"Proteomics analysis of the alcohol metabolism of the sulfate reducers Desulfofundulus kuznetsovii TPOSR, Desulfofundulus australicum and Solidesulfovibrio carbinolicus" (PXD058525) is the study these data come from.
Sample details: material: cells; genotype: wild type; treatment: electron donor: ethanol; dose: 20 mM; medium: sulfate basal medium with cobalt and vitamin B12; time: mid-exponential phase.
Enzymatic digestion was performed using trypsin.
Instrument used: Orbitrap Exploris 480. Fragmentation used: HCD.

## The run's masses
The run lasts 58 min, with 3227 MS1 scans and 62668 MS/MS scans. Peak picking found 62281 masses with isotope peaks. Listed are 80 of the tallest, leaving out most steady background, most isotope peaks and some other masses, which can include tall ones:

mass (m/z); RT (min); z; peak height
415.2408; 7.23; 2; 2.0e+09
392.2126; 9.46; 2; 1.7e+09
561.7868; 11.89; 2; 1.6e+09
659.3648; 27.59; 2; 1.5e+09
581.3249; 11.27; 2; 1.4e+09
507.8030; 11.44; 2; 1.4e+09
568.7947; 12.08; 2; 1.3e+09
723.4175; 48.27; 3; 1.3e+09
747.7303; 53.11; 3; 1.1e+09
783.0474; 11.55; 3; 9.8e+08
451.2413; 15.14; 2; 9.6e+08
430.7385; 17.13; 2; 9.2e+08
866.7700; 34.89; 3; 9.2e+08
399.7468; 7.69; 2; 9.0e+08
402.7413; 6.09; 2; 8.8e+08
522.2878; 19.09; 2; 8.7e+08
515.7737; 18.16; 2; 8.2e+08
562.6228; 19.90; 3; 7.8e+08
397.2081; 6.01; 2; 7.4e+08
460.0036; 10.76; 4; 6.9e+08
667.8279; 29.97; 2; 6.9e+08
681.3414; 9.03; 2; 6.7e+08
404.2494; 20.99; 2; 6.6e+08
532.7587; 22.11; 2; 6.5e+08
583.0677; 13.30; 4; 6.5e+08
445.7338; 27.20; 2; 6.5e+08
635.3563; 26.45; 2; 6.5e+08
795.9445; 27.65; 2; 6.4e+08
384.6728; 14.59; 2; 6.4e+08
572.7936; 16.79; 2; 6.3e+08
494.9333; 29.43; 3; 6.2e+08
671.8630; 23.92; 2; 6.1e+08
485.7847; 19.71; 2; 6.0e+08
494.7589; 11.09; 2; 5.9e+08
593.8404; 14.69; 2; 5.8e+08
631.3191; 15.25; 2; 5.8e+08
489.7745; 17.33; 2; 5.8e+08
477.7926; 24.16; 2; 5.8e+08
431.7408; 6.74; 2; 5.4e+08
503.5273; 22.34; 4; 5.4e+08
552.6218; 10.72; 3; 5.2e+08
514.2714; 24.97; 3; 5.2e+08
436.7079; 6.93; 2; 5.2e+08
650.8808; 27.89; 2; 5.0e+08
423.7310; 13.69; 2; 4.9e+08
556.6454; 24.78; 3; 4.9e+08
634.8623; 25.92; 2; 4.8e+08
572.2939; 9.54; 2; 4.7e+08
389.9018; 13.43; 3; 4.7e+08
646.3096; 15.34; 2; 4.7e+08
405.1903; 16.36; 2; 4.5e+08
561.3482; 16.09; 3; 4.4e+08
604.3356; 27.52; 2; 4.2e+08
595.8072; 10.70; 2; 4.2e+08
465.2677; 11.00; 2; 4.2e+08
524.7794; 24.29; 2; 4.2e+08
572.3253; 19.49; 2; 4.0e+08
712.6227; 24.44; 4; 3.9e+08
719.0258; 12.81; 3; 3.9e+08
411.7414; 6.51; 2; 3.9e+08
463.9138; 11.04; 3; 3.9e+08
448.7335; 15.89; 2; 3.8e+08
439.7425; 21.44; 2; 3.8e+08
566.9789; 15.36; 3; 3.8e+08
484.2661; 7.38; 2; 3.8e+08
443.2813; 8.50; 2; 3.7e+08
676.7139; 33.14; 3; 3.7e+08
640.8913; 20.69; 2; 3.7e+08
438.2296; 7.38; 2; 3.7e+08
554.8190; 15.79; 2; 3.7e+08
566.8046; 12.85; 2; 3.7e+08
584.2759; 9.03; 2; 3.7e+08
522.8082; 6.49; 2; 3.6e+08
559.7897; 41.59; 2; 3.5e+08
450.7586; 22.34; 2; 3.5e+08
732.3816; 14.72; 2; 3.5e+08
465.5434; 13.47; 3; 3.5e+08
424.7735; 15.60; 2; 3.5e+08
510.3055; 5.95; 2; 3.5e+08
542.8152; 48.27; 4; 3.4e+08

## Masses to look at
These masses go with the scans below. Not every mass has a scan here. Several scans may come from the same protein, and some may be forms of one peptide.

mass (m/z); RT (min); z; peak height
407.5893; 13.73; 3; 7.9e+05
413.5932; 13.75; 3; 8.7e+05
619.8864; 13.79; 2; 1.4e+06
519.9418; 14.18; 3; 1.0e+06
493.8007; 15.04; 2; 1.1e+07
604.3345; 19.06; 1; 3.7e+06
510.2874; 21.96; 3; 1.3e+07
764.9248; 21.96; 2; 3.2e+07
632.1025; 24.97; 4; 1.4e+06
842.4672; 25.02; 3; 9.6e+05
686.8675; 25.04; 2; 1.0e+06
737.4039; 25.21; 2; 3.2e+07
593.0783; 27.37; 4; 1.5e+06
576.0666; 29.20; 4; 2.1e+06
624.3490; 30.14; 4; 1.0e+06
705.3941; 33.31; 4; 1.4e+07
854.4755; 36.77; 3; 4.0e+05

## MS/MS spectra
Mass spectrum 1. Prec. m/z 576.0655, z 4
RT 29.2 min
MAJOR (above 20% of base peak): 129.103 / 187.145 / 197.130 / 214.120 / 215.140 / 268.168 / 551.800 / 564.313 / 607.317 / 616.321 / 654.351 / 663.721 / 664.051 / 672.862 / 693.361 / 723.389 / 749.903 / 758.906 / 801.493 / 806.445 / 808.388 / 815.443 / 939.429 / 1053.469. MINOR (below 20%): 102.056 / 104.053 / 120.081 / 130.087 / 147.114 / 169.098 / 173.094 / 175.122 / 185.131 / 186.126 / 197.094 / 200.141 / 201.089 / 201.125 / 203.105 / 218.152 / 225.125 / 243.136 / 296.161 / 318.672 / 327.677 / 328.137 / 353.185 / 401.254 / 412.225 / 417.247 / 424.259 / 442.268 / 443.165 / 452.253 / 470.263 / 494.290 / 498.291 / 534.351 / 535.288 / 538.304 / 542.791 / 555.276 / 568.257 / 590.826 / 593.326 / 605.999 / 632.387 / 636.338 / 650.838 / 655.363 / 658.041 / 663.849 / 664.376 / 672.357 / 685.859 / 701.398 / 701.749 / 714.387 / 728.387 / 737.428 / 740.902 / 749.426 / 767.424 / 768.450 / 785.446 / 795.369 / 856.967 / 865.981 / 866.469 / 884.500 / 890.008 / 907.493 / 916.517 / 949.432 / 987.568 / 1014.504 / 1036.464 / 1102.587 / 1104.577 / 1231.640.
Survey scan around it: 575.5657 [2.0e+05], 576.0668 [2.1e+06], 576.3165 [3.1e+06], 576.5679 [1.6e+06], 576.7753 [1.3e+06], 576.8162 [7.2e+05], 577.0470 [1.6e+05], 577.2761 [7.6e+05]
Assignments: y1 +K at 147.114, y2 +A at 218.152, y7 at 801.493, y7^2 at 401.254, y8 +D at 916.517, y9 +A at 987.568, y9^2 at 494.290, y10 +D at 1102.587, y10^2 at 551.800, y11 +E at 1231.640, y11^2 at 616.321, y12^2 +L at 672.862, y13^2 +T at 723.389, y14^2 +A at 758.906, y15^2 +L at 815.443, y16^2 +T at 865.981, b2 +EL at 243.136, b5 +AGV at 470.263, b7 +TT at 672.357, b8 +L at 785.446, y1-18 at 129.103, y1-17 at 130.087, y2-18 at 200.141, y2-17 at 201.125, y10-18^2 at 542.791, y11-18^2 at 607.317, y12-18^2 at 663.849, y13-18^2 at 714.387, y14-18^2 at 749.903, y15-18^2 at 806.445, y16-18^2 at 856.967, y17-18^2 at 907.493, b2-18 at 225.125, b3-18 at 296.161, b4-18 at 353.185, b5-18 at 452.253, b7-18 at 654.351, b8-18 at 767.424, a1 at 102.056, a2 at 215.140, a5 at 442.268, internal AT at 173.094, internal LA at 185.131, internal TT at 203.105
Proposed sequence: ELAGVTTLATLEDADGLREKAK
Reliability: confident
Other possibilities: nothing close
Source protein: Pyridine nucleotide-disulfide oxidoreductase (C3Y92_12115, A0A4P6HL50, Solidesulfovibrio carbinolicus)
Further peaks fit a co-eluting peptide: VNMDEFLER (2+, m/z 576.78): b2 at 214.120, y3 at 417.247, y5 at 693.361, y6 at 808.388, y7 at 939.429, y8 at 1053.469

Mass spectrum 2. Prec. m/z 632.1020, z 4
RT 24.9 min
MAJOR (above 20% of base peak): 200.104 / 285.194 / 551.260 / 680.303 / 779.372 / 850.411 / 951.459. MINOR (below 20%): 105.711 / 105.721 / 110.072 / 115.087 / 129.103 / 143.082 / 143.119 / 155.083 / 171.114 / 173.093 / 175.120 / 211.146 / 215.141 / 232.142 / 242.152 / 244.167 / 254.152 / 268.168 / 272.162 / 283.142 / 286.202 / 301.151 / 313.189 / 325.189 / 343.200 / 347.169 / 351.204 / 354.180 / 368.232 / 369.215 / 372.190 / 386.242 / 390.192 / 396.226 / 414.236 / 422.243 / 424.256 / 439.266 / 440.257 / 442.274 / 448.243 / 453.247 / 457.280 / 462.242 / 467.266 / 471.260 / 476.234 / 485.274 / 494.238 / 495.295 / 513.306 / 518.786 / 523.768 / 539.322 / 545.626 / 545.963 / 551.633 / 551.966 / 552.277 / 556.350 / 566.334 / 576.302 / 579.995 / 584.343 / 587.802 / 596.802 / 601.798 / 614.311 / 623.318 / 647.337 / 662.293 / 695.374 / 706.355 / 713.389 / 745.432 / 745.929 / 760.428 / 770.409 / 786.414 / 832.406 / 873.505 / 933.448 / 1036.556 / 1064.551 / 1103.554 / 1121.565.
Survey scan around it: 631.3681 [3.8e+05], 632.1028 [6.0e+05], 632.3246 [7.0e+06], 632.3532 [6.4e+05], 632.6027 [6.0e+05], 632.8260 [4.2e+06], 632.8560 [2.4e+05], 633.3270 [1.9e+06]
Assignments: y2 +PK at 244.167, y6 at 576.302, y7 +A at 647.337, y8 +I at 760.428, y9 +I at 873.505, y14^2 at 745.432, b8 at 786.414, b9^2 +H at 462.242, b10 +L at 1036.556, b10^2 at 518.786, b13^2 +PYD at 706.355, b14^2 +K at 770.409, b15^3 +L at 551.633, y1-18 at 129.103, y3-18 at 313.189, imm. H at 110.072, b15^3 13C at 551.966, y14^2 13C at 745.929
Proposed sequence: RTATGEIGHLPYDKLIIATGSSPK
Reliability: probable
Other possibilities: nothing close
Source protein: Pyridine nucleotide-disulfide oxidoreductase (C3Y92_12115, A0A4P6HL50, Solidesulfovibrio carbinolicus)
Further peaks fit a co-eluting peptide: AAGLTAVEGFDGR (2+, m/z 632.32): b2 at 143.082, y1 at 175.120, b3 at 200.104, y2 at 232.142, y3 at 347.169, b5 at 414.236, b6 at 485.274, y4 at 494.238, y5 at 551.260, b7 at 584.343, y6 at 680.303, b8 at 713.389, y7 at 779.372, y8 at 850.411, y9 at 951.459, y11 at 1121.565

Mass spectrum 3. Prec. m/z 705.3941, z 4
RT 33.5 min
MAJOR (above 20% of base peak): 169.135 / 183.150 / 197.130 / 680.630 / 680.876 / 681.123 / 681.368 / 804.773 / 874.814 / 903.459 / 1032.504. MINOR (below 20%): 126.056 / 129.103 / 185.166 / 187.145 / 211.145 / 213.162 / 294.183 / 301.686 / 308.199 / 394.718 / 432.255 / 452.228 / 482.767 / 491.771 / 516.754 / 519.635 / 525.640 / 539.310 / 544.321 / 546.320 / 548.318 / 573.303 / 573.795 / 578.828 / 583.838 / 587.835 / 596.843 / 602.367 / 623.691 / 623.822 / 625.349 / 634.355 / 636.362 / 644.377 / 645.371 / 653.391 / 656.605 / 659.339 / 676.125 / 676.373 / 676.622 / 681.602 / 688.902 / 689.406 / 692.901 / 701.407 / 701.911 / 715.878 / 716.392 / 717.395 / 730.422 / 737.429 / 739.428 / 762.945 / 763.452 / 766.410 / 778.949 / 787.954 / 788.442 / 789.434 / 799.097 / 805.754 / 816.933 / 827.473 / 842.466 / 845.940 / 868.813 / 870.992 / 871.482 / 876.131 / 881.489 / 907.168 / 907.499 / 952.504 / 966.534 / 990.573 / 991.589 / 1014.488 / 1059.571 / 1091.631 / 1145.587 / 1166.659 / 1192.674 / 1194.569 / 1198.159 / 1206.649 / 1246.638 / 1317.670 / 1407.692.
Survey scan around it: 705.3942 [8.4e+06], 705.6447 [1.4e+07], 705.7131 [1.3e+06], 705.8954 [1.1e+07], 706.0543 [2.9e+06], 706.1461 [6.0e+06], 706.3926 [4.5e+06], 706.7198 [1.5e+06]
Assignments: y3 +REK at 432.255, y5 +GL at 602.367, y5^2 at 301.686, y6 +D at 717.395, y7 +A at 788.442, y7^2 at 394.718, y8 +D at 903.459, y8^2 at 452.228, y9 +E at 1032.504, y9^2 at 516.754, y10 +L at 1145.587, y10^2 at 573.303, y11 +T at 1246.638, y11^2 at 623.822, y12 +A at 1317.670, y12^2 at 659.339, y13^2 +L at 715.878, y14^2 +T at 766.410, y15^2 +T at 816.933, y23^2 at 1206.649, y23^3 at 804.773, y24^3 +I at 842.466, y25^3 +P at 874.814, y26^3 +P at 907.168, y26^4 at 680.630, b2 +VP at 197.130, b3 +P at 294.183, b11^2 at 544.321, b13^2 +VT at 644.377, y1-18 at 129.103, y9-18 at 1014.488, a2 at 169.135, internal PI-28 at 183.150, internal PI at 211.145, internal PPI at 308.199, y26^4 13C at 680.876, y26^4 13C2 at 681.123, y26^4 13C3 at 681.368, y26^3 13C at 907.499
Proposed sequence: VPPIPGRELAGVTTLATLEDADGLREK
Reliability: confident
Other possibilities: nothing close
Source protein: Pyridine nucleotide-disulfide oxidoreductase (C3Y92_12115, A0A4P6HL50, Solidesulfovibrio carbinolicus)

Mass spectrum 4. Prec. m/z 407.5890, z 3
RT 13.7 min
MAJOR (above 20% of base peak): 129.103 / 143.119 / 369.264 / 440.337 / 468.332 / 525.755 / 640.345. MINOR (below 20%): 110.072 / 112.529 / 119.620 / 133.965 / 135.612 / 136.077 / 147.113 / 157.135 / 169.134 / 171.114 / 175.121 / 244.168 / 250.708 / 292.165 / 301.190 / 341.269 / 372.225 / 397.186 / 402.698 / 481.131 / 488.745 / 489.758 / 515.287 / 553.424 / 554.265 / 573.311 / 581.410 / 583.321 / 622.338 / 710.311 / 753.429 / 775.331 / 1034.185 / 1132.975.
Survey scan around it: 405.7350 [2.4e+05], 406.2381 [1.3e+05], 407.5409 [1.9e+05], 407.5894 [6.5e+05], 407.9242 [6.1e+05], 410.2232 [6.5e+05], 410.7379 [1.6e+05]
Assignments: y1 +K at 147.113, y2 +P at 244.168, y3 +G at 301.190, y4 +A at 372.225, y7 +GT[Dehydrated]A at 583.321, y7^2 at 292.165, y8 +G at 640.345, y9 +I at 753.429, b3 +RIV at 369.264, b4 +V at 468.332, b5 +I at 581.410, y1-18 at 129.103, y8-18 at 622.338, a3 at 341.269, a4 at 440.337, a5 at 553.424, internal IG-28 at 143.119, internal IG at 171.114
Proposed sequence: RIVVIGGT[Dehydrated]AAGPK
Reliability: probable
Other possibilities: nothing close
Source protein: Pyridine nucleotide-disulfide oxidoreductase (C3Y92_12115, A0A4P6HL50, Solidesulfovibrio carbinolicus)

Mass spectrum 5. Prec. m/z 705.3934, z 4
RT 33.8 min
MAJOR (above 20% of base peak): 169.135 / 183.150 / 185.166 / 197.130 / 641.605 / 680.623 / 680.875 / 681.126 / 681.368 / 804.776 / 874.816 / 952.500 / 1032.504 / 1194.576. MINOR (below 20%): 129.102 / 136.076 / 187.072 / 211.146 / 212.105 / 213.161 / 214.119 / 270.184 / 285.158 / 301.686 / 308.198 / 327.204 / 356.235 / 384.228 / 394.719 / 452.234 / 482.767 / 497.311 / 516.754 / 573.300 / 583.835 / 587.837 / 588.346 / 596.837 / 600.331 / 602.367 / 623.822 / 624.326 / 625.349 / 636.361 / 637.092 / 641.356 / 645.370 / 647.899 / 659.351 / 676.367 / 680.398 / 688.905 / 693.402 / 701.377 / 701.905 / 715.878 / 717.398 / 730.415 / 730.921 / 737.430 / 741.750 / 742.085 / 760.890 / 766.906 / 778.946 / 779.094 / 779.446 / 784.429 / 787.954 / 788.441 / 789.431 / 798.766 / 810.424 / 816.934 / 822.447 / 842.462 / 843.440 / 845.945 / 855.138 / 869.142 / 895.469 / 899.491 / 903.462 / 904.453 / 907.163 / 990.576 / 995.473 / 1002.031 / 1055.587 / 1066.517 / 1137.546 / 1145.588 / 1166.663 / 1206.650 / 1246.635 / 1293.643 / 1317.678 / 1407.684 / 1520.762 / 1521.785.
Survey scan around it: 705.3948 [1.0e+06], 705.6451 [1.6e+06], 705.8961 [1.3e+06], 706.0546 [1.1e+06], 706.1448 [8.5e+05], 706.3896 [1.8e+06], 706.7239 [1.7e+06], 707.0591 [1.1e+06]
Same precursor as scan 3 and at about the same time. The peaks in common include that scan's y13^2, y15^2, y23^2, y23^3, y24^3, y25^3, y26^3 and y26^4.
Assignments: y5 at 602.367, y5^2 at 301.686, y6 +D at 717.398, y7 +A at 788.441, y7^2 at 394.719, y8 +D at 903.462, y8^2 at 452.234, y9 +E at 1032.504, y9^2 at 516.754, y10 +L at 1145.588, y10^2 at 573.300, y11 +T at 1246.635, y11^2 at 623.822, y12 +A at 1317.678, y13^2 +L at 715.878, y15^2 +TT at 816.934, y20^3 at 701.377, y23^2 +PGR at 1206.650, y23^3 at 804.776, y24^3 +I at 842.462, y25^3 +P at 874.816, y26^3 +P at 907.163, y26^4 at 680.623, b2 +VP at 197.130, y1-18 at 129.102, a2 at 169.135, internal PPI at 308.198, y11^2 13C at 624.326, y26^4 13C at 680.875, y26^4 13C2 at 681.126
Proposed sequence: VPPIPGRELAGVTTLATLEDADGLREK
Reliability: confident
Other possibilities: nothing close
Source protein: Pyridine nucleotide-disulfide oxidoreductase (C3Y92_12115, A0A4P6HL50, Solidesulfovibrio carbinolicus)
Further peaks fit a co-eluting peptide: IVGGVAVINVGAATETEMKEK (3+, m/z 706.06): b2 at 213.161, b3 at 270.184, b4 at 327.204, b6 at 497.311, y8 at 995.473, y9 at 1066.517, y11 at 1194.576, y12 at 1293.643, y13 at 1407.684

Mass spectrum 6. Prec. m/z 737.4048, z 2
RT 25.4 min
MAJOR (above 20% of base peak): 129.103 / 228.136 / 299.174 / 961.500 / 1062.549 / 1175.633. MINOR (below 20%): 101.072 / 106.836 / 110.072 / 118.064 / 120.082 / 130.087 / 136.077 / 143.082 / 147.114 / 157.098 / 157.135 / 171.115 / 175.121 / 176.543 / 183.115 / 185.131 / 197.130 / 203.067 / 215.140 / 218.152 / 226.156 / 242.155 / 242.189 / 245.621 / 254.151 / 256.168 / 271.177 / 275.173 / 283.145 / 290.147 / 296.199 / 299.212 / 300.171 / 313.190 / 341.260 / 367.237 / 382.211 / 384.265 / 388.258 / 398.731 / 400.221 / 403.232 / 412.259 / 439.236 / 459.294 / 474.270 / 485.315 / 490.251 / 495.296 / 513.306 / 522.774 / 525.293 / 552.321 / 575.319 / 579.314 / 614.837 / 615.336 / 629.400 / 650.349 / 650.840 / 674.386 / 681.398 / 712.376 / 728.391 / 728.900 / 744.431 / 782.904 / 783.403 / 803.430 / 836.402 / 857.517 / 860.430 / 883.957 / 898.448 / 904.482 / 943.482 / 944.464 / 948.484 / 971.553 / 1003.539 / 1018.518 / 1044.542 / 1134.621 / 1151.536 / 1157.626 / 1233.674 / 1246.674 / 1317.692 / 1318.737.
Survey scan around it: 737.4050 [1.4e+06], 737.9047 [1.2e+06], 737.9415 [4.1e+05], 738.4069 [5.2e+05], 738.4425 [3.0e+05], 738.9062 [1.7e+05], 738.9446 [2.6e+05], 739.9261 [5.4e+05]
Assignments: y1 +R at 175.121, y2 +D at 290.147, y3 +I at 403.232, y4 +A at 474.270, y5 +T at 575.319, y6 +V at 674.386, y7 +E at 803.430, y8 +T at 904.482, y9 +G at 961.500, y10 +T at 1062.549, y11 +L at 1175.633, y12 +A at 1246.674, b2 +GV at 157.098, b3 +A at 228.136, b4 +A at 299.174, b5 +L at 412.259, b6 +T at 513.306, y9-18 at 943.482, y10-18 at 1044.542, y10-18^2 at 522.774, y11-18 at 1157.626, y11-18^2 at 579.314, y12-18^2 at 614.837, y13-18^2 at 650.349, y13-17^2 at 650.840, b6-18 at 495.296, b7-18 at 552.321, a2 at 129.103, a4 at 271.177, a5 at 384.265, a6 at 485.315, prec-18^2 at 728.391, internal AA at 143.082, internal AL-28 at 157.135, internal VA at 171.115, internal AL at 185.131, internal LT-18 at 197.130, internal LT at 215.140, internal AAL at 256.168, y12-18^2 13C at 615.336
Proposed sequence: GVAALTGTEVTAIDR
Reliability: confident
Other possibilities: nothing close
Source protein: Pyridine nucleotide-disulfide oxidoreductase (C3Y92_12115, A0A4P6HL50, Solidesulfovibrio carbinolicus)

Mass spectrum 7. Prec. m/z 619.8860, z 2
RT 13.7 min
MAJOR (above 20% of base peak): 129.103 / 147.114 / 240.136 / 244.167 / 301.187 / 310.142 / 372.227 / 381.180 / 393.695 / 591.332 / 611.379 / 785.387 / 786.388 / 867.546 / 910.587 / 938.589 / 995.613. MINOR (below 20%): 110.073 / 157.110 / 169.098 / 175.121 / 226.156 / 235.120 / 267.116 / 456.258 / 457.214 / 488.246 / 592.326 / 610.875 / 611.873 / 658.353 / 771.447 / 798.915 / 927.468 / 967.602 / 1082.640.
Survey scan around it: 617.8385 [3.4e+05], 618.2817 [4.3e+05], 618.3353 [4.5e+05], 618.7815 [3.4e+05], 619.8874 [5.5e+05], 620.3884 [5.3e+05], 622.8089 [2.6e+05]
Compared with scan 4, the neutral mass is about 18.01 Da heavier. Recurring here: scan 4's y1, y2, y3 and y4. Moved by the same mass: scan 4's y8 to 658.353, y9 to 771.447.
Assignments: y1 +K at 147.114, y2 +P at 244.167, y3 +G at 301.187, y4 +A at 372.227, y8 at 658.353, y9 +I at 771.447, y12 +IVV at 1082.640, b9 at 867.546, b10 +A at 938.589, b11 +G at 995.613, y1-18 at 129.103, y2-18 at 226.156, a10 at 910.587, prec-18^2 at 610.875, prec-17^2 at 611.379
Proposed sequence: RIVVIGGTAAGPK
Reliability: confident
Other possibilities: nothing close
Source protein: Pyridine nucleotide-disulfide oxidoreductase (C3Y92_12115, A0A4P6HL50, Solidesulfovibrio carbinolicus)

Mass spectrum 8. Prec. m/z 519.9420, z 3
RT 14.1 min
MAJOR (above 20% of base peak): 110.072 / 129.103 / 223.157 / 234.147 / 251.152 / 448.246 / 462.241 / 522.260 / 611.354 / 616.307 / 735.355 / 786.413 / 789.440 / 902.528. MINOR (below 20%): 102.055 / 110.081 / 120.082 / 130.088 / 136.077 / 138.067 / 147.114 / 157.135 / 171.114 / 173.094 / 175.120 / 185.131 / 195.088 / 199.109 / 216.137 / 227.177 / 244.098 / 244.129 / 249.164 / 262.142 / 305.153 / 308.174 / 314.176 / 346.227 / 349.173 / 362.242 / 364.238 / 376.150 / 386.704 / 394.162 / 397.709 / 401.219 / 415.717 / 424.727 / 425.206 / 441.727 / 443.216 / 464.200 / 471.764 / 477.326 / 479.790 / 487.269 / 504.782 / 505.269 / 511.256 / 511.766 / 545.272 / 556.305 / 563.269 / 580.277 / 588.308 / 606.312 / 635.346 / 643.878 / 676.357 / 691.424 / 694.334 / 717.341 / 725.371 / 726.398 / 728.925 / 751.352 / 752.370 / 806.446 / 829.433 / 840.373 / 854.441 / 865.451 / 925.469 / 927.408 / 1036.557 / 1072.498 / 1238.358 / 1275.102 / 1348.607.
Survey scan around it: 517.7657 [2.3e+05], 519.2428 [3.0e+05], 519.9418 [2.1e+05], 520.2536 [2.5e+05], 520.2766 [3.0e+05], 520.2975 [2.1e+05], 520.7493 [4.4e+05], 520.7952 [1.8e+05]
Against scan 2, this peptide measures about 967.57 Da lighter. Shared peaks include that scan's b8, b9^2 and b10.
Assignments: y1 +K at 147.114, y2 +D at 262.142, y3 +Y at 425.206, y4 +P at 522.260, y5 +L at 635.346, y6^2 +H at 386.704, y7 +G at 829.433, y8^2 +I at 471.764, b5 at 487.269, b6 +E at 616.307, b8 +IG at 786.413, b9^2 +H at 462.241, b10 +L at 1036.557, y1-18 at 129.103, y1-17 at 130.088, y2-18 at 244.129, y8-17 at 925.469, y11-18^2 at 606.312, internal IGH at 308.174, internal PYD at 376.150, imm. E at 102.055, imm. H at 110.072, imm. Y at 136.077
Proposed sequence: RTATGEIGHLPYDK
Reliability: confident
Other possibilities: nothing close
Source protein: Pyridine nucleotide-disulfide oxidoreductase (C3Y92_12115, A0A4P6HL50, Solidesulfovibrio carbinolicus)
Further peaks fit a co-eluting peptide: HILIVDDSK (2+, m/z 520.30): y2 at 234.147, b2 at 251.152, y3 at 349.173, b3 at 364.238, y4 at 464.200, y5 at 563.269, y6 at 676.357, b6 at 691.424, y7 at 789.440, b7 at 806.446, y8 at 902.528

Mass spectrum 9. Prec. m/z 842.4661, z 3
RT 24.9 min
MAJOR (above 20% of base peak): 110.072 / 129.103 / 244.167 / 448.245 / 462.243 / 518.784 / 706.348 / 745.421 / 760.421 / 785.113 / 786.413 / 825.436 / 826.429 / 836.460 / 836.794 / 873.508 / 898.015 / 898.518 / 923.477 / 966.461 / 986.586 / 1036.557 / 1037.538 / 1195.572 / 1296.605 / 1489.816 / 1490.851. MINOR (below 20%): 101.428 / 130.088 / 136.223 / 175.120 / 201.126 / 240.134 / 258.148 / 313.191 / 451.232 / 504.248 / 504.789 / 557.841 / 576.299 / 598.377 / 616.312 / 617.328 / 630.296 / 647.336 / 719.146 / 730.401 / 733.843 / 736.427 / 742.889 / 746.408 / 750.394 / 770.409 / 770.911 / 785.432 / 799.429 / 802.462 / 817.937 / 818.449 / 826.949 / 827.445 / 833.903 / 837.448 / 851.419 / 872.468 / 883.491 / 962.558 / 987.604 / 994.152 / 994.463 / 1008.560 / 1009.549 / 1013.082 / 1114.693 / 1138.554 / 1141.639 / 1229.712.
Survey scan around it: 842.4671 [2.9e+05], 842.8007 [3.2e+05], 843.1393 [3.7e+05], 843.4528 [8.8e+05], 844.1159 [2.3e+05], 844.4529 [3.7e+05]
Same neutral mass as scan 2, in a different charge state and at about the same time. The peaks in common include that scan's b13^2, b14^2, y2, y6, y7, y8, y9 and y14^2.
Assignments: y2 +PK at 244.167, y6 at 576.299, y7 +A at 647.336, y8 +I at 760.421, y9 +I at 873.508, y10 +L at 986.586, y11 +K at 1114.693, y11^2 at 557.841, y12 +D at 1229.712, y14 +PY at 1489.816, y14^2 at 745.421, b6 at 616.312, b8 +IG at 786.413, b9 +H at 923.477, b9^2 at 462.243, b10 +L at 1036.557, b10^2 at 518.784, b13^2 +PYD at 706.348, b14^2 +K at 770.409, b15^2 +L at 826.949, b16^2 +I at 883.491, y1-18 at 129.103, y1-17 at 130.088, y3-18 at 313.191, b15-18^2 at 817.937, a10 at 1008.560, prec-18^3 at 836.460, prec-17^3 at 836.794, internal PYDK at 504.248, internal PYDKL at 617.328, imm. H at 110.072, b14^2 13C at 770.911, b15^2 13C at 827.445
Proposed sequence: RTATGEIGHLPYDKLIIATGSSPK
Reliability: confident
Other possibilities: nothing close
Source protein: Pyridine nucleotide-disulfide oxidoreductase (C3Y92_12115, A0A4P6HL50, Solidesulfovibrio carbinolicus)

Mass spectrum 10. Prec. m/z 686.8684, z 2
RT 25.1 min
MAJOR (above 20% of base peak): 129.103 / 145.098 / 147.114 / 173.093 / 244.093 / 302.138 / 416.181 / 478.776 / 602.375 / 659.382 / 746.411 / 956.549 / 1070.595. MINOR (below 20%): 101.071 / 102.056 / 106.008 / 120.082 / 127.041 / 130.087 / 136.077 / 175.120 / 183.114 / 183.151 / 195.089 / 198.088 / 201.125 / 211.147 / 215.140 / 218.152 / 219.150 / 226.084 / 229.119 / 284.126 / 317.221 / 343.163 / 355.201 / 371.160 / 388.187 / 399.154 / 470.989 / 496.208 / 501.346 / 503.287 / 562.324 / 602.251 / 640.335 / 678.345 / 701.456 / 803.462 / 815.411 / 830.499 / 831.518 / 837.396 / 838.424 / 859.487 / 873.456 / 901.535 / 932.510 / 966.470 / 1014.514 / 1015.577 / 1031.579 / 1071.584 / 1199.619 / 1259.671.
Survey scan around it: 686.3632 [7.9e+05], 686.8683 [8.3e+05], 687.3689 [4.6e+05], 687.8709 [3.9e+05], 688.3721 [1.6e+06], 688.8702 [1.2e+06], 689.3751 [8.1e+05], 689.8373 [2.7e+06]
Assignments: y1 +K at 147.114, y4 +LLQ at 501.346, y6 +VT at 701.456, y7 +E at 830.499, y8 +A at 901.535, y9 +N at 1015.577, y11 +DE at 1259.671, b2 +LD at 229.119, y1-18 at 129.103, y1-17 at 130.087, a2 at 201.125, prec-17^2 at 678.345, imm. Q at 101.071, imm. E at 102.056
Proposed sequence: LDENAEVTLLQK
Reliability: probable
Other possibilities: nothing close
Source protein: Pyridine nucleotide-disulfide oxidoreductase (C3Y92_12115, A0A4P6HL50, Solidesulfovibrio carbinolicus)
Further peaks fit a co-eluting peptide: TAENPLSGVADVAK (2+, m/z 686.36): b2 at 173.093, y2 at 218.152, b3 at 302.138, y3 at 317.221, b4 at 416.181, y5 at 503.287, y8 at 746.411, y9 at 859.487, y10 at 956.549

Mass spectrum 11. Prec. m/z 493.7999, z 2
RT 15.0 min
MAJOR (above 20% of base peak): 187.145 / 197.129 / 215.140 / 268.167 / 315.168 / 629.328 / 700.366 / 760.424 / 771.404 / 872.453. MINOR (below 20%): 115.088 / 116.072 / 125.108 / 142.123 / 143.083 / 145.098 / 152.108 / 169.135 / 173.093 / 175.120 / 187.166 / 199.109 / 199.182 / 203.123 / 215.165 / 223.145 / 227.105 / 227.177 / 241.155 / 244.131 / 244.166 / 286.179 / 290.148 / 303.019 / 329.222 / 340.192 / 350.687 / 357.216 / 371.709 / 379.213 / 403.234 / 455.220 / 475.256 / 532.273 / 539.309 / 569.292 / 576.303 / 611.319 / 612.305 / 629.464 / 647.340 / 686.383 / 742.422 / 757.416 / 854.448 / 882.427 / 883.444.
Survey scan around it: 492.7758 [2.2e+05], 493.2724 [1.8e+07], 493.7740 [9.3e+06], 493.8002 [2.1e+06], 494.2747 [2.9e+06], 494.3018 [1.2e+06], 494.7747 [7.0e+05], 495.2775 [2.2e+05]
Compared with scan 9, the neutral mass is about 1538.79 Da lighter. Shared peaks include that scan's y2, y6, y7 and y8.
Assignments: y2 +PK at 244.166, y5 +GSS at 475.256, y6 +T at 576.303, y7 +A at 647.340, y8 +I at 760.424, b2 +LI at 227.177, y7-18 at 629.328, y7-18^2 at 315.168, y8-18 at 742.422, y8-18^2 at 371.709, a2 at 199.182
Proposed sequence: LIIATGSSPK
Reliability: confident
Other possibilities: nothing close
Source protein: Pyridine nucleotide-disulfide oxidoreductase (C3Y92_12115, A0A4P6HL50, Solidesulfovibrio carbinolicus)
Further peaks fit a co-eluting peptide: ITAAPELDR (2+, m/z 493.27): y1 at 175.120, b2 at 215.140, b3 at 286.179, y2 at 290.148, b4 at 357.216, y3 at 403.234, y4 at 532.273, y6 at 700.366, y7 at 771.404, y8 at 872.453

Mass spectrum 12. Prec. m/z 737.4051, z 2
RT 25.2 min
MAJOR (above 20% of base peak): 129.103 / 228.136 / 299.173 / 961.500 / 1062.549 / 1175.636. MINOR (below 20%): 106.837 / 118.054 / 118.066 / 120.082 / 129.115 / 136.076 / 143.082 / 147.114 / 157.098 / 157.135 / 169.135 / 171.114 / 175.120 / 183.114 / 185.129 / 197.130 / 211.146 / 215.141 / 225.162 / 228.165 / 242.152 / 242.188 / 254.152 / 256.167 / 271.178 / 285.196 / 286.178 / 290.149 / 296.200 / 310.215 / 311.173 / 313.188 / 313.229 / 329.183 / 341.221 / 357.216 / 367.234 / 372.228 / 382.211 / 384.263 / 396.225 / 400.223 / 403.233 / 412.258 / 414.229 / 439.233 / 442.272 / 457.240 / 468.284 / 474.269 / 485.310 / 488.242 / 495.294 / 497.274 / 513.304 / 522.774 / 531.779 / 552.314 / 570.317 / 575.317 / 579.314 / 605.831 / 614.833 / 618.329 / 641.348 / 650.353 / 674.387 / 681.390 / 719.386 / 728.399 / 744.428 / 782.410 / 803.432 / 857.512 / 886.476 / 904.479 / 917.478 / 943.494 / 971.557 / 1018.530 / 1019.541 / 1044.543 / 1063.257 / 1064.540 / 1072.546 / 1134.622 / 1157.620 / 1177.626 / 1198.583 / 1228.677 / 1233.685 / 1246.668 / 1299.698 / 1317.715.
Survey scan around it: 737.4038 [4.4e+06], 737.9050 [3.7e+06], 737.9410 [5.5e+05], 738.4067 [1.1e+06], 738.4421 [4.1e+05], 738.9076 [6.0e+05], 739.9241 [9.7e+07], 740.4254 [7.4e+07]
Same precursor as scan 6 and at about the same time. Recurring here: that scan's y5, y6, y7, y8, y9, y10, y11 and y12.
Assignments: y1 +R at 175.120, y2 +D at 290.149, y3 +I at 403.233, y4 +A at 474.269, y5 +T at 575.317, y6 +V at 674.387, y7 +E at 803.432, y8 +T at 904.479, y9 +G at 961.500, y10 +T at 1062.549, y10^2 at 531.779, y11 +L at 1175.636, y12 +A at 1246.668, y13 +A at 1317.715, b2 +GV at 157.098, b3 +A at 228.136, b4 +A at 299.173, b5 +L at 412.258, b6 +T at 513.304, b14 at 1299.698, y4-17 at 457.240, y8-18 at 886.476, y9-18 at 943.494, y10-18 at 1044.543, y10-18^2 at 522.774, y11-18 at 1157.620, y11-18^2 at 579.314, y12-18^2 at 614.833, y13-18^2 at 650.353, b6-18 at 495.294, b7-18 at 552.314, b9-18 at 782.410, a2 at 129.103, a4 at 271.178, a5 at 384.263, a6 at 485.310, prec-18^2 at 728.399, internal AA at 143.082, internal AL-28 at 157.135, internal VA at 171.114, internal AL at 185.129, internal LT-18 at 197.130, internal LT at 215.141, internal VAA at 242.152, internal AAL at 256.167, internal ALT at 286.178, internal AALT at 357.216, imm. R at 129.115
Proposed sequence: GVAALTGTEVTAIDR
Reliability: confident
Other possibilities: nothing close
Source protein: Pyridine nucleotide-disulfide oxidoreductase (C3Y92_12115, A0A4P6HL50, Solidesulfovibrio carbinolicus)

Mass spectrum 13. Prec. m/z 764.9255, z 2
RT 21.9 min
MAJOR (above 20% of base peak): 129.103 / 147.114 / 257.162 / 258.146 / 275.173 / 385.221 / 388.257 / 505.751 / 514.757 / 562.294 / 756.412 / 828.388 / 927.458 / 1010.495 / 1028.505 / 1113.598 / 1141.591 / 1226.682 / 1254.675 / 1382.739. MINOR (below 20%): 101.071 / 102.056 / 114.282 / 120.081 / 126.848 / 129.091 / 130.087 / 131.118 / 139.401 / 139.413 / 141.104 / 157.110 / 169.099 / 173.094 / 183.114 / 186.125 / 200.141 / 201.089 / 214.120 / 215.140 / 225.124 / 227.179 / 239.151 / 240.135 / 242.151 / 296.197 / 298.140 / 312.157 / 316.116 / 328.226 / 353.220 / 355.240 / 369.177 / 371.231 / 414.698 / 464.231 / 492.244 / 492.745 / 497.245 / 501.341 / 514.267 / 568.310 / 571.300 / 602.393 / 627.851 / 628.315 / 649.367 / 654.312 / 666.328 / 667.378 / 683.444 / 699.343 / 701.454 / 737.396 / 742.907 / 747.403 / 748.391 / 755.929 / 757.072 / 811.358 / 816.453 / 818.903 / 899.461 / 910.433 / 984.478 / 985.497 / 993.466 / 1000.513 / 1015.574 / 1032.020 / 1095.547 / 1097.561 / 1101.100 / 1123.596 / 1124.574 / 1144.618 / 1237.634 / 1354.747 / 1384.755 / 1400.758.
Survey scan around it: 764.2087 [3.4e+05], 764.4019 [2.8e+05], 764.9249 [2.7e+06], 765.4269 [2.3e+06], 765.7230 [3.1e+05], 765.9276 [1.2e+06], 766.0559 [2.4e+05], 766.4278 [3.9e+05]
Relative to scan 10, the neutral mass is about 156.11 Da heavier. Shared peaks include scan 10's y1, y4, y6 and y9.
Assignments: y1 +K at 147.114, y2 +Q at 275.173, y3 +L at 388.257, y4 +L at 501.341, y5 +T at 602.393, y6 +V at 701.454, y9 +NAE at 1015.574, y10 +E at 1144.618, b3 +RLD at 385.221, b4 +E at 514.267, b5 +N at 628.315, b6 +A at 699.343, b7 +E at 828.388, b7^2 at 414.698, b8 +V at 927.458, b8^2 at 464.231, b9 +T at 1028.505, b9^2 at 514.757, b10 +L at 1141.591, b10^2 at 571.300, b11 +L at 1254.675, b12 +Q at 1382.739, y1-18 at 129.103, y1-17 at 130.087, y2-18 at 257.162, y2-17 at 258.146, y3-17 at 371.231, y6-18 at 683.444, b4-17 at 497.245, b7-17 at 811.358, b8-17 at 910.433, b9-18 at 1010.495, b9-18^2 at 505.751, b10-17 at 1124.574, b10-18^2 at 562.294, b11-17 at 1237.634, a8 at 899.461, a9 at 1000.513, a10 at 1113.598, a11 at 1226.682, a12 at 1354.747, prec-17^2 at 756.412, internal AE-28 at 173.094, internal AE at 201.089, internal TL at 215.140, internal LL at 227.179, internal LQ at 242.151, internal TLL at 328.226, imm. Q at 101.071, imm. E at 102.056
Proposed sequence: RLDENAEVTLLQK
Reliability: confident
Other possibilities: nothing close
Source protein: Pyridine nucleotide-disulfide oxidoreductase (C3Y92_12115, A0A4P6HL50, Solidesulfovibrio carbinolicus)

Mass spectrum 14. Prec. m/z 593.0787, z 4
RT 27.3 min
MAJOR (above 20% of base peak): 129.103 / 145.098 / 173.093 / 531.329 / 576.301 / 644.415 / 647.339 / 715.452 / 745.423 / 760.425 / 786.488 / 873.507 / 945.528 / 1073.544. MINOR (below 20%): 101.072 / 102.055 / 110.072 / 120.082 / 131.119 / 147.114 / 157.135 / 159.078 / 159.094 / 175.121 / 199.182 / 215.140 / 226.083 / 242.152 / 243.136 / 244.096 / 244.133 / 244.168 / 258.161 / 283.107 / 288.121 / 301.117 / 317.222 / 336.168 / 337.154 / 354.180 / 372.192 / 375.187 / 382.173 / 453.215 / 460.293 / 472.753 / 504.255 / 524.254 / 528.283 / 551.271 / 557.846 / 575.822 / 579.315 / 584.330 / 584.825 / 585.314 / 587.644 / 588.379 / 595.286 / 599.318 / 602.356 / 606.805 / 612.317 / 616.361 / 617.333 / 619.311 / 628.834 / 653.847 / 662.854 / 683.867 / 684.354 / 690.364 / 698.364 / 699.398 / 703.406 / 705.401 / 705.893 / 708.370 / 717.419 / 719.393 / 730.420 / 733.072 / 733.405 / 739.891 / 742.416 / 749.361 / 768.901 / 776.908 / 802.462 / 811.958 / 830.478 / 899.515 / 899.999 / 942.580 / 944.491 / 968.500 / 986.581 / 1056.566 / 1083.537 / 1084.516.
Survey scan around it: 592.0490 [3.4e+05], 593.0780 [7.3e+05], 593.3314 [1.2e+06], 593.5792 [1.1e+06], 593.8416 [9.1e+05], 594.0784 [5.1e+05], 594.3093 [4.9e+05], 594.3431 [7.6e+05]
Against scan 9, the neutral mass is about 156.09 Da lighter. Recurring here: scan 9's y2, y6, y7, y8, y9, y10, y11^2 and y14^2.
Assignments: y1 +K at 147.114, y2 +P at 244.168, y6 at 576.301, y7 +A at 647.339, y8 +I at 760.425, y9 +I at 873.507, y10 +L at 986.581, y11^2 +K at 557.846, y14^2 +PYD at 745.423, y20^3 at 699.398, y21^3 +T at 733.072, b2 +TA at 173.093, y1-18 at 129.103, y8-18 at 742.416, b8-18 at 749.361, b8-18^2 at 375.187, b12-18^2 at 619.311, b14-18^2 at 739.891, a2 at 145.098, internal TGE at 288.121, internal PYDKL at 617.333, internal PYDKLI at 730.420, imm. E at 102.055, imm. H at 110.072, y21^3 13C at 733.405
Proposed sequence: TATGEIGHLPYDKLIIATGSSPK
Reliability: confident
Other possibilities: nothing close
Source protein: Pyridine nucleotide-disulfide oxidoreductase (C3Y92_12115, A0A4P6HL50, Solidesulfovibrio carbinolicus)
Further peaks fit a co-eluting peptide: ENGVAALATAIR (2+, m/z 593.34): y1 at 175.121, b2 at 244.096, b3 at 301.117, y4 at 460.293, y5 at 531.329, y6 at 644.415, y7 at 715.452, y8 at 786.488, y10 at 942.580

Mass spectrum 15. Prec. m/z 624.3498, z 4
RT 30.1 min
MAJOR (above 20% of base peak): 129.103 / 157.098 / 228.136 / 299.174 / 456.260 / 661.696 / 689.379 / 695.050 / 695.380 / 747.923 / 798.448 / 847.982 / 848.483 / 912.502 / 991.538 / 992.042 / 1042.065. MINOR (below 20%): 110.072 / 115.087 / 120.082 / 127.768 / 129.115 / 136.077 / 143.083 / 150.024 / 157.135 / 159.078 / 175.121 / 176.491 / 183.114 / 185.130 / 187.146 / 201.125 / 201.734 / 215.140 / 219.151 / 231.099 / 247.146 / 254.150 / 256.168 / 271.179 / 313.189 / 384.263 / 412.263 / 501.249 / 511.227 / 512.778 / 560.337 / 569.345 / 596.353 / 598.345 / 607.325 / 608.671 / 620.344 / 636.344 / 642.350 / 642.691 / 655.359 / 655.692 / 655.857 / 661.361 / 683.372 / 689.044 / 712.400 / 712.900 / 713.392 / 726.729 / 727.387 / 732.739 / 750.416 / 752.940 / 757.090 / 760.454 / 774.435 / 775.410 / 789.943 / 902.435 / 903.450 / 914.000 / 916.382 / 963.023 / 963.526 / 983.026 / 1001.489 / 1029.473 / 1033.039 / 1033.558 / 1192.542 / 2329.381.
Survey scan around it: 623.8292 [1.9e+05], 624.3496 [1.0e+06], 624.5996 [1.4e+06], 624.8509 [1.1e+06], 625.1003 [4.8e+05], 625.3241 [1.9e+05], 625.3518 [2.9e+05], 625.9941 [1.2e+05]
Compared with scan 12, the neutral mass is about 1020.57 Da heavier. Shared peaks include scan 12's b2, b3, b4, b5 and y1. Moved by the same mass, divided by the ion's charge: that scan's y10^2 to 1042.065 (y19^2 here).
Assignments: y1 +R at 175.121, y4 +AWK at 560.337, y6 +TV at 760.454, y6^3 at 254.150, y10^2 at 598.345, y11^2 +D at 655.857, y12^2 +I at 712.400, y13^2 +A at 747.923, y14^2 +T at 798.448, y15^2 +V at 847.982, y16^2 +E at 912.502, y16^3 at 608.671, y17^2 +T at 963.023, y17^3 at 642.350, y18^2 +G at 991.538, y18^3 at 661.361, y19^2 +T at 1042.065, y19^3 at 695.050, y20^3 +L at 732.739, b2 +GV at 157.098, b3 +A at 228.136, b4 +A at 299.174, b5 +L at 412.263, y14-17^2 at 789.943, y18-17^2 at 983.026, y19-17^2 at 1033.558, a2 at 129.103, a4 at 271.179, a5 at 384.263, internal AA-28 at 115.087, internal AA at 143.083, internal AL-28 at 157.135, internal TG at 159.078, internal VT-18 at 183.114, internal AL at 185.130, internal LT-28 at 187.146, internal VT at 201.125, internal LT at 215.140, internal TE at 231.099, internal AAL at 256.168, imm. H at 110.072, imm. R at 129.115, y17^3 13C at 642.691, y18^3 13C at 661.696, y19^3 13C at 695.380, y12^2 13C at 712.900, y15^2 13C at 848.483, y17^2 13C at 963.526, y18^2 13C at 992.042
Proposed sequence: GVAALTGTEVTAIDRAAHTVAWKR
Reliability: confident
Other possibilities: nothing close
Source protein: Pyridine nucleotide-disulfide oxidoreductase (C3Y92_12115, A0A4P6HL50, Solidesulfovibrio carbinolicus)
Further peaks fit a co-eluting peptide: DSLGHDGAYIYILPPSR (3+, m/z 625.32): y4 at 456.260, y5 at 569.345, b9 at 916.382, b10 at 1029.473, b11 at 1192.542

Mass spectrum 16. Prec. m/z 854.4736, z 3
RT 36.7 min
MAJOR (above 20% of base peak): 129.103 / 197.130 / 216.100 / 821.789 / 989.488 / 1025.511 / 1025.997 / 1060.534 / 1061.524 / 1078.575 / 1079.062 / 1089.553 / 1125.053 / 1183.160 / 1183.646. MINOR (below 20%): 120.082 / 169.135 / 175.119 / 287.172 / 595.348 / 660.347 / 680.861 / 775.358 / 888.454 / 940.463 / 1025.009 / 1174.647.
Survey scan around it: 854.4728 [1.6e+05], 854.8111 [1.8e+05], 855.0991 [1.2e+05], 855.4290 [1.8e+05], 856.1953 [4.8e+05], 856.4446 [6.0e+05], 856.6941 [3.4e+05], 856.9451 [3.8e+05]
Compared with scan 5, the neutral mass is about 257.15 Da lighter. Shared peaks include that scan's b2. Moved by the same mass: that scan's y9 to 775.358 (y7 here), y10 to 888.454 (y8 here), y11 to 989.488 (y9 here), y12 to 1060.534 (y10 here).
Assignments: y1 +R at 175.119, y7 at 775.358, y8 +L at 888.454, y9 +T at 989.488, y10 +A at 1060.534, y23^2 at 1183.160, b2 +VP at 197.130, y23-17^2 at 1174.647, a2 at 169.135
Proposed sequence: VPPIPGRELAGVTTLATLEDADGLR
Reliability: probable
Other possibilities: nothing close
Source protein: Pyridine nucleotide-disulfide oxidoreductase (C3Y92_12115, A0A4P6HL50, Solidesulfovibrio carbinolicus)

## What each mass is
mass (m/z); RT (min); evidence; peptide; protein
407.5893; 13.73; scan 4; RIVVIGGT[Dehydrated]AAGPK; Pyridine nucleotide-disulfide oxidoreductase (A0A4P6HL50)
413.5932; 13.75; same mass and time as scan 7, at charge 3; RIVVIGGTAAGPK; Pyridine nucleotide-disulfide oxidoreductase (A0A4P6HL50)
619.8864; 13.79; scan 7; RIVVIGGTAAGPK; Pyridine nucleotide-disulfide oxidoreductase (A0A4P6HL50)
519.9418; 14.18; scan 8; RTATGEIGHLPYDK; Pyridine nucleotide-disulfide oxidoreductase (A0A4P6HL50)
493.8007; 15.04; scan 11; LIIATGSSPK; Pyridine nucleotide-disulfide oxidoreductase (A0A4P6HL50)
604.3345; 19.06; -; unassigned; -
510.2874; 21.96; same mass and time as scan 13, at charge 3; RLDENAEVTLLQK; Pyridine nucleotide-disulfide oxidoreductase (A0A4P6HL50)
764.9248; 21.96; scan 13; RLDENAEVTLLQK; Pyridine nucleotide-disulfide oxidoreductase (A0A4P6HL50)
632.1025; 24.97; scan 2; RTATGEIGHLPYDKLIIATGSSPK; Pyridine nucleotide-disulfide oxidoreductase (A0A4P6HL50)
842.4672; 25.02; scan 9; RTATGEIGHLPYDKLIIATGSSPK; Pyridine nucleotide-disulfide oxidoreductase (A0A4P6HL50)
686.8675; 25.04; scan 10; LDENAEVTLLQK; Pyridine nucleotide-disulfide oxidoreductase (A0A4P6HL50)
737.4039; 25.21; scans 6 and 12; GVAALTGTEVTAIDR; Pyridine nucleotide-disulfide oxidoreductase (A0A4P6HL50)
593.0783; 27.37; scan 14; TATGEIGHLPYDKLIIATGSSPK; Pyridine nucleotide-disulfide oxidoreductase (A0A4P6HL50)
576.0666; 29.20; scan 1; ELAGVTTLATLEDADGLREKAK; Pyridine nucleotide-disulfide oxidoreductase (A0A4P6HL50)
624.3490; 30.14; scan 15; GVAALTGTEVTAIDRAAHTVAWKR; Pyridine nucleotide-disulfide oxidoreductase (A0A4P6HL50)
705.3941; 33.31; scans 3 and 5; VPPIPGRELAGVTTLATLEDADGLREK; Pyridine nucleotide-disulfide oxidoreductase (A0A4P6HL50)
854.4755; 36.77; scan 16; VPPIPGRELAGVTTLATLEDADGLR; Pyridine nucleotide-disulfide oxidoreductase (A0A4P6HL50)

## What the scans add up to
- Scans 1, 2, 3, 4, 5, 6, 7, 8, 9, 10, 11, 12, 13, 14, 15 and 16: 12 peptides of Pyridine nucleotide-disulfide oxidoreductase (C3Y92_12115, A0A4P6HL50, Solidesulfovibrio carbinolicus). These scans cover residues 5-17, 24-36 and 80-155 of its 564 residues.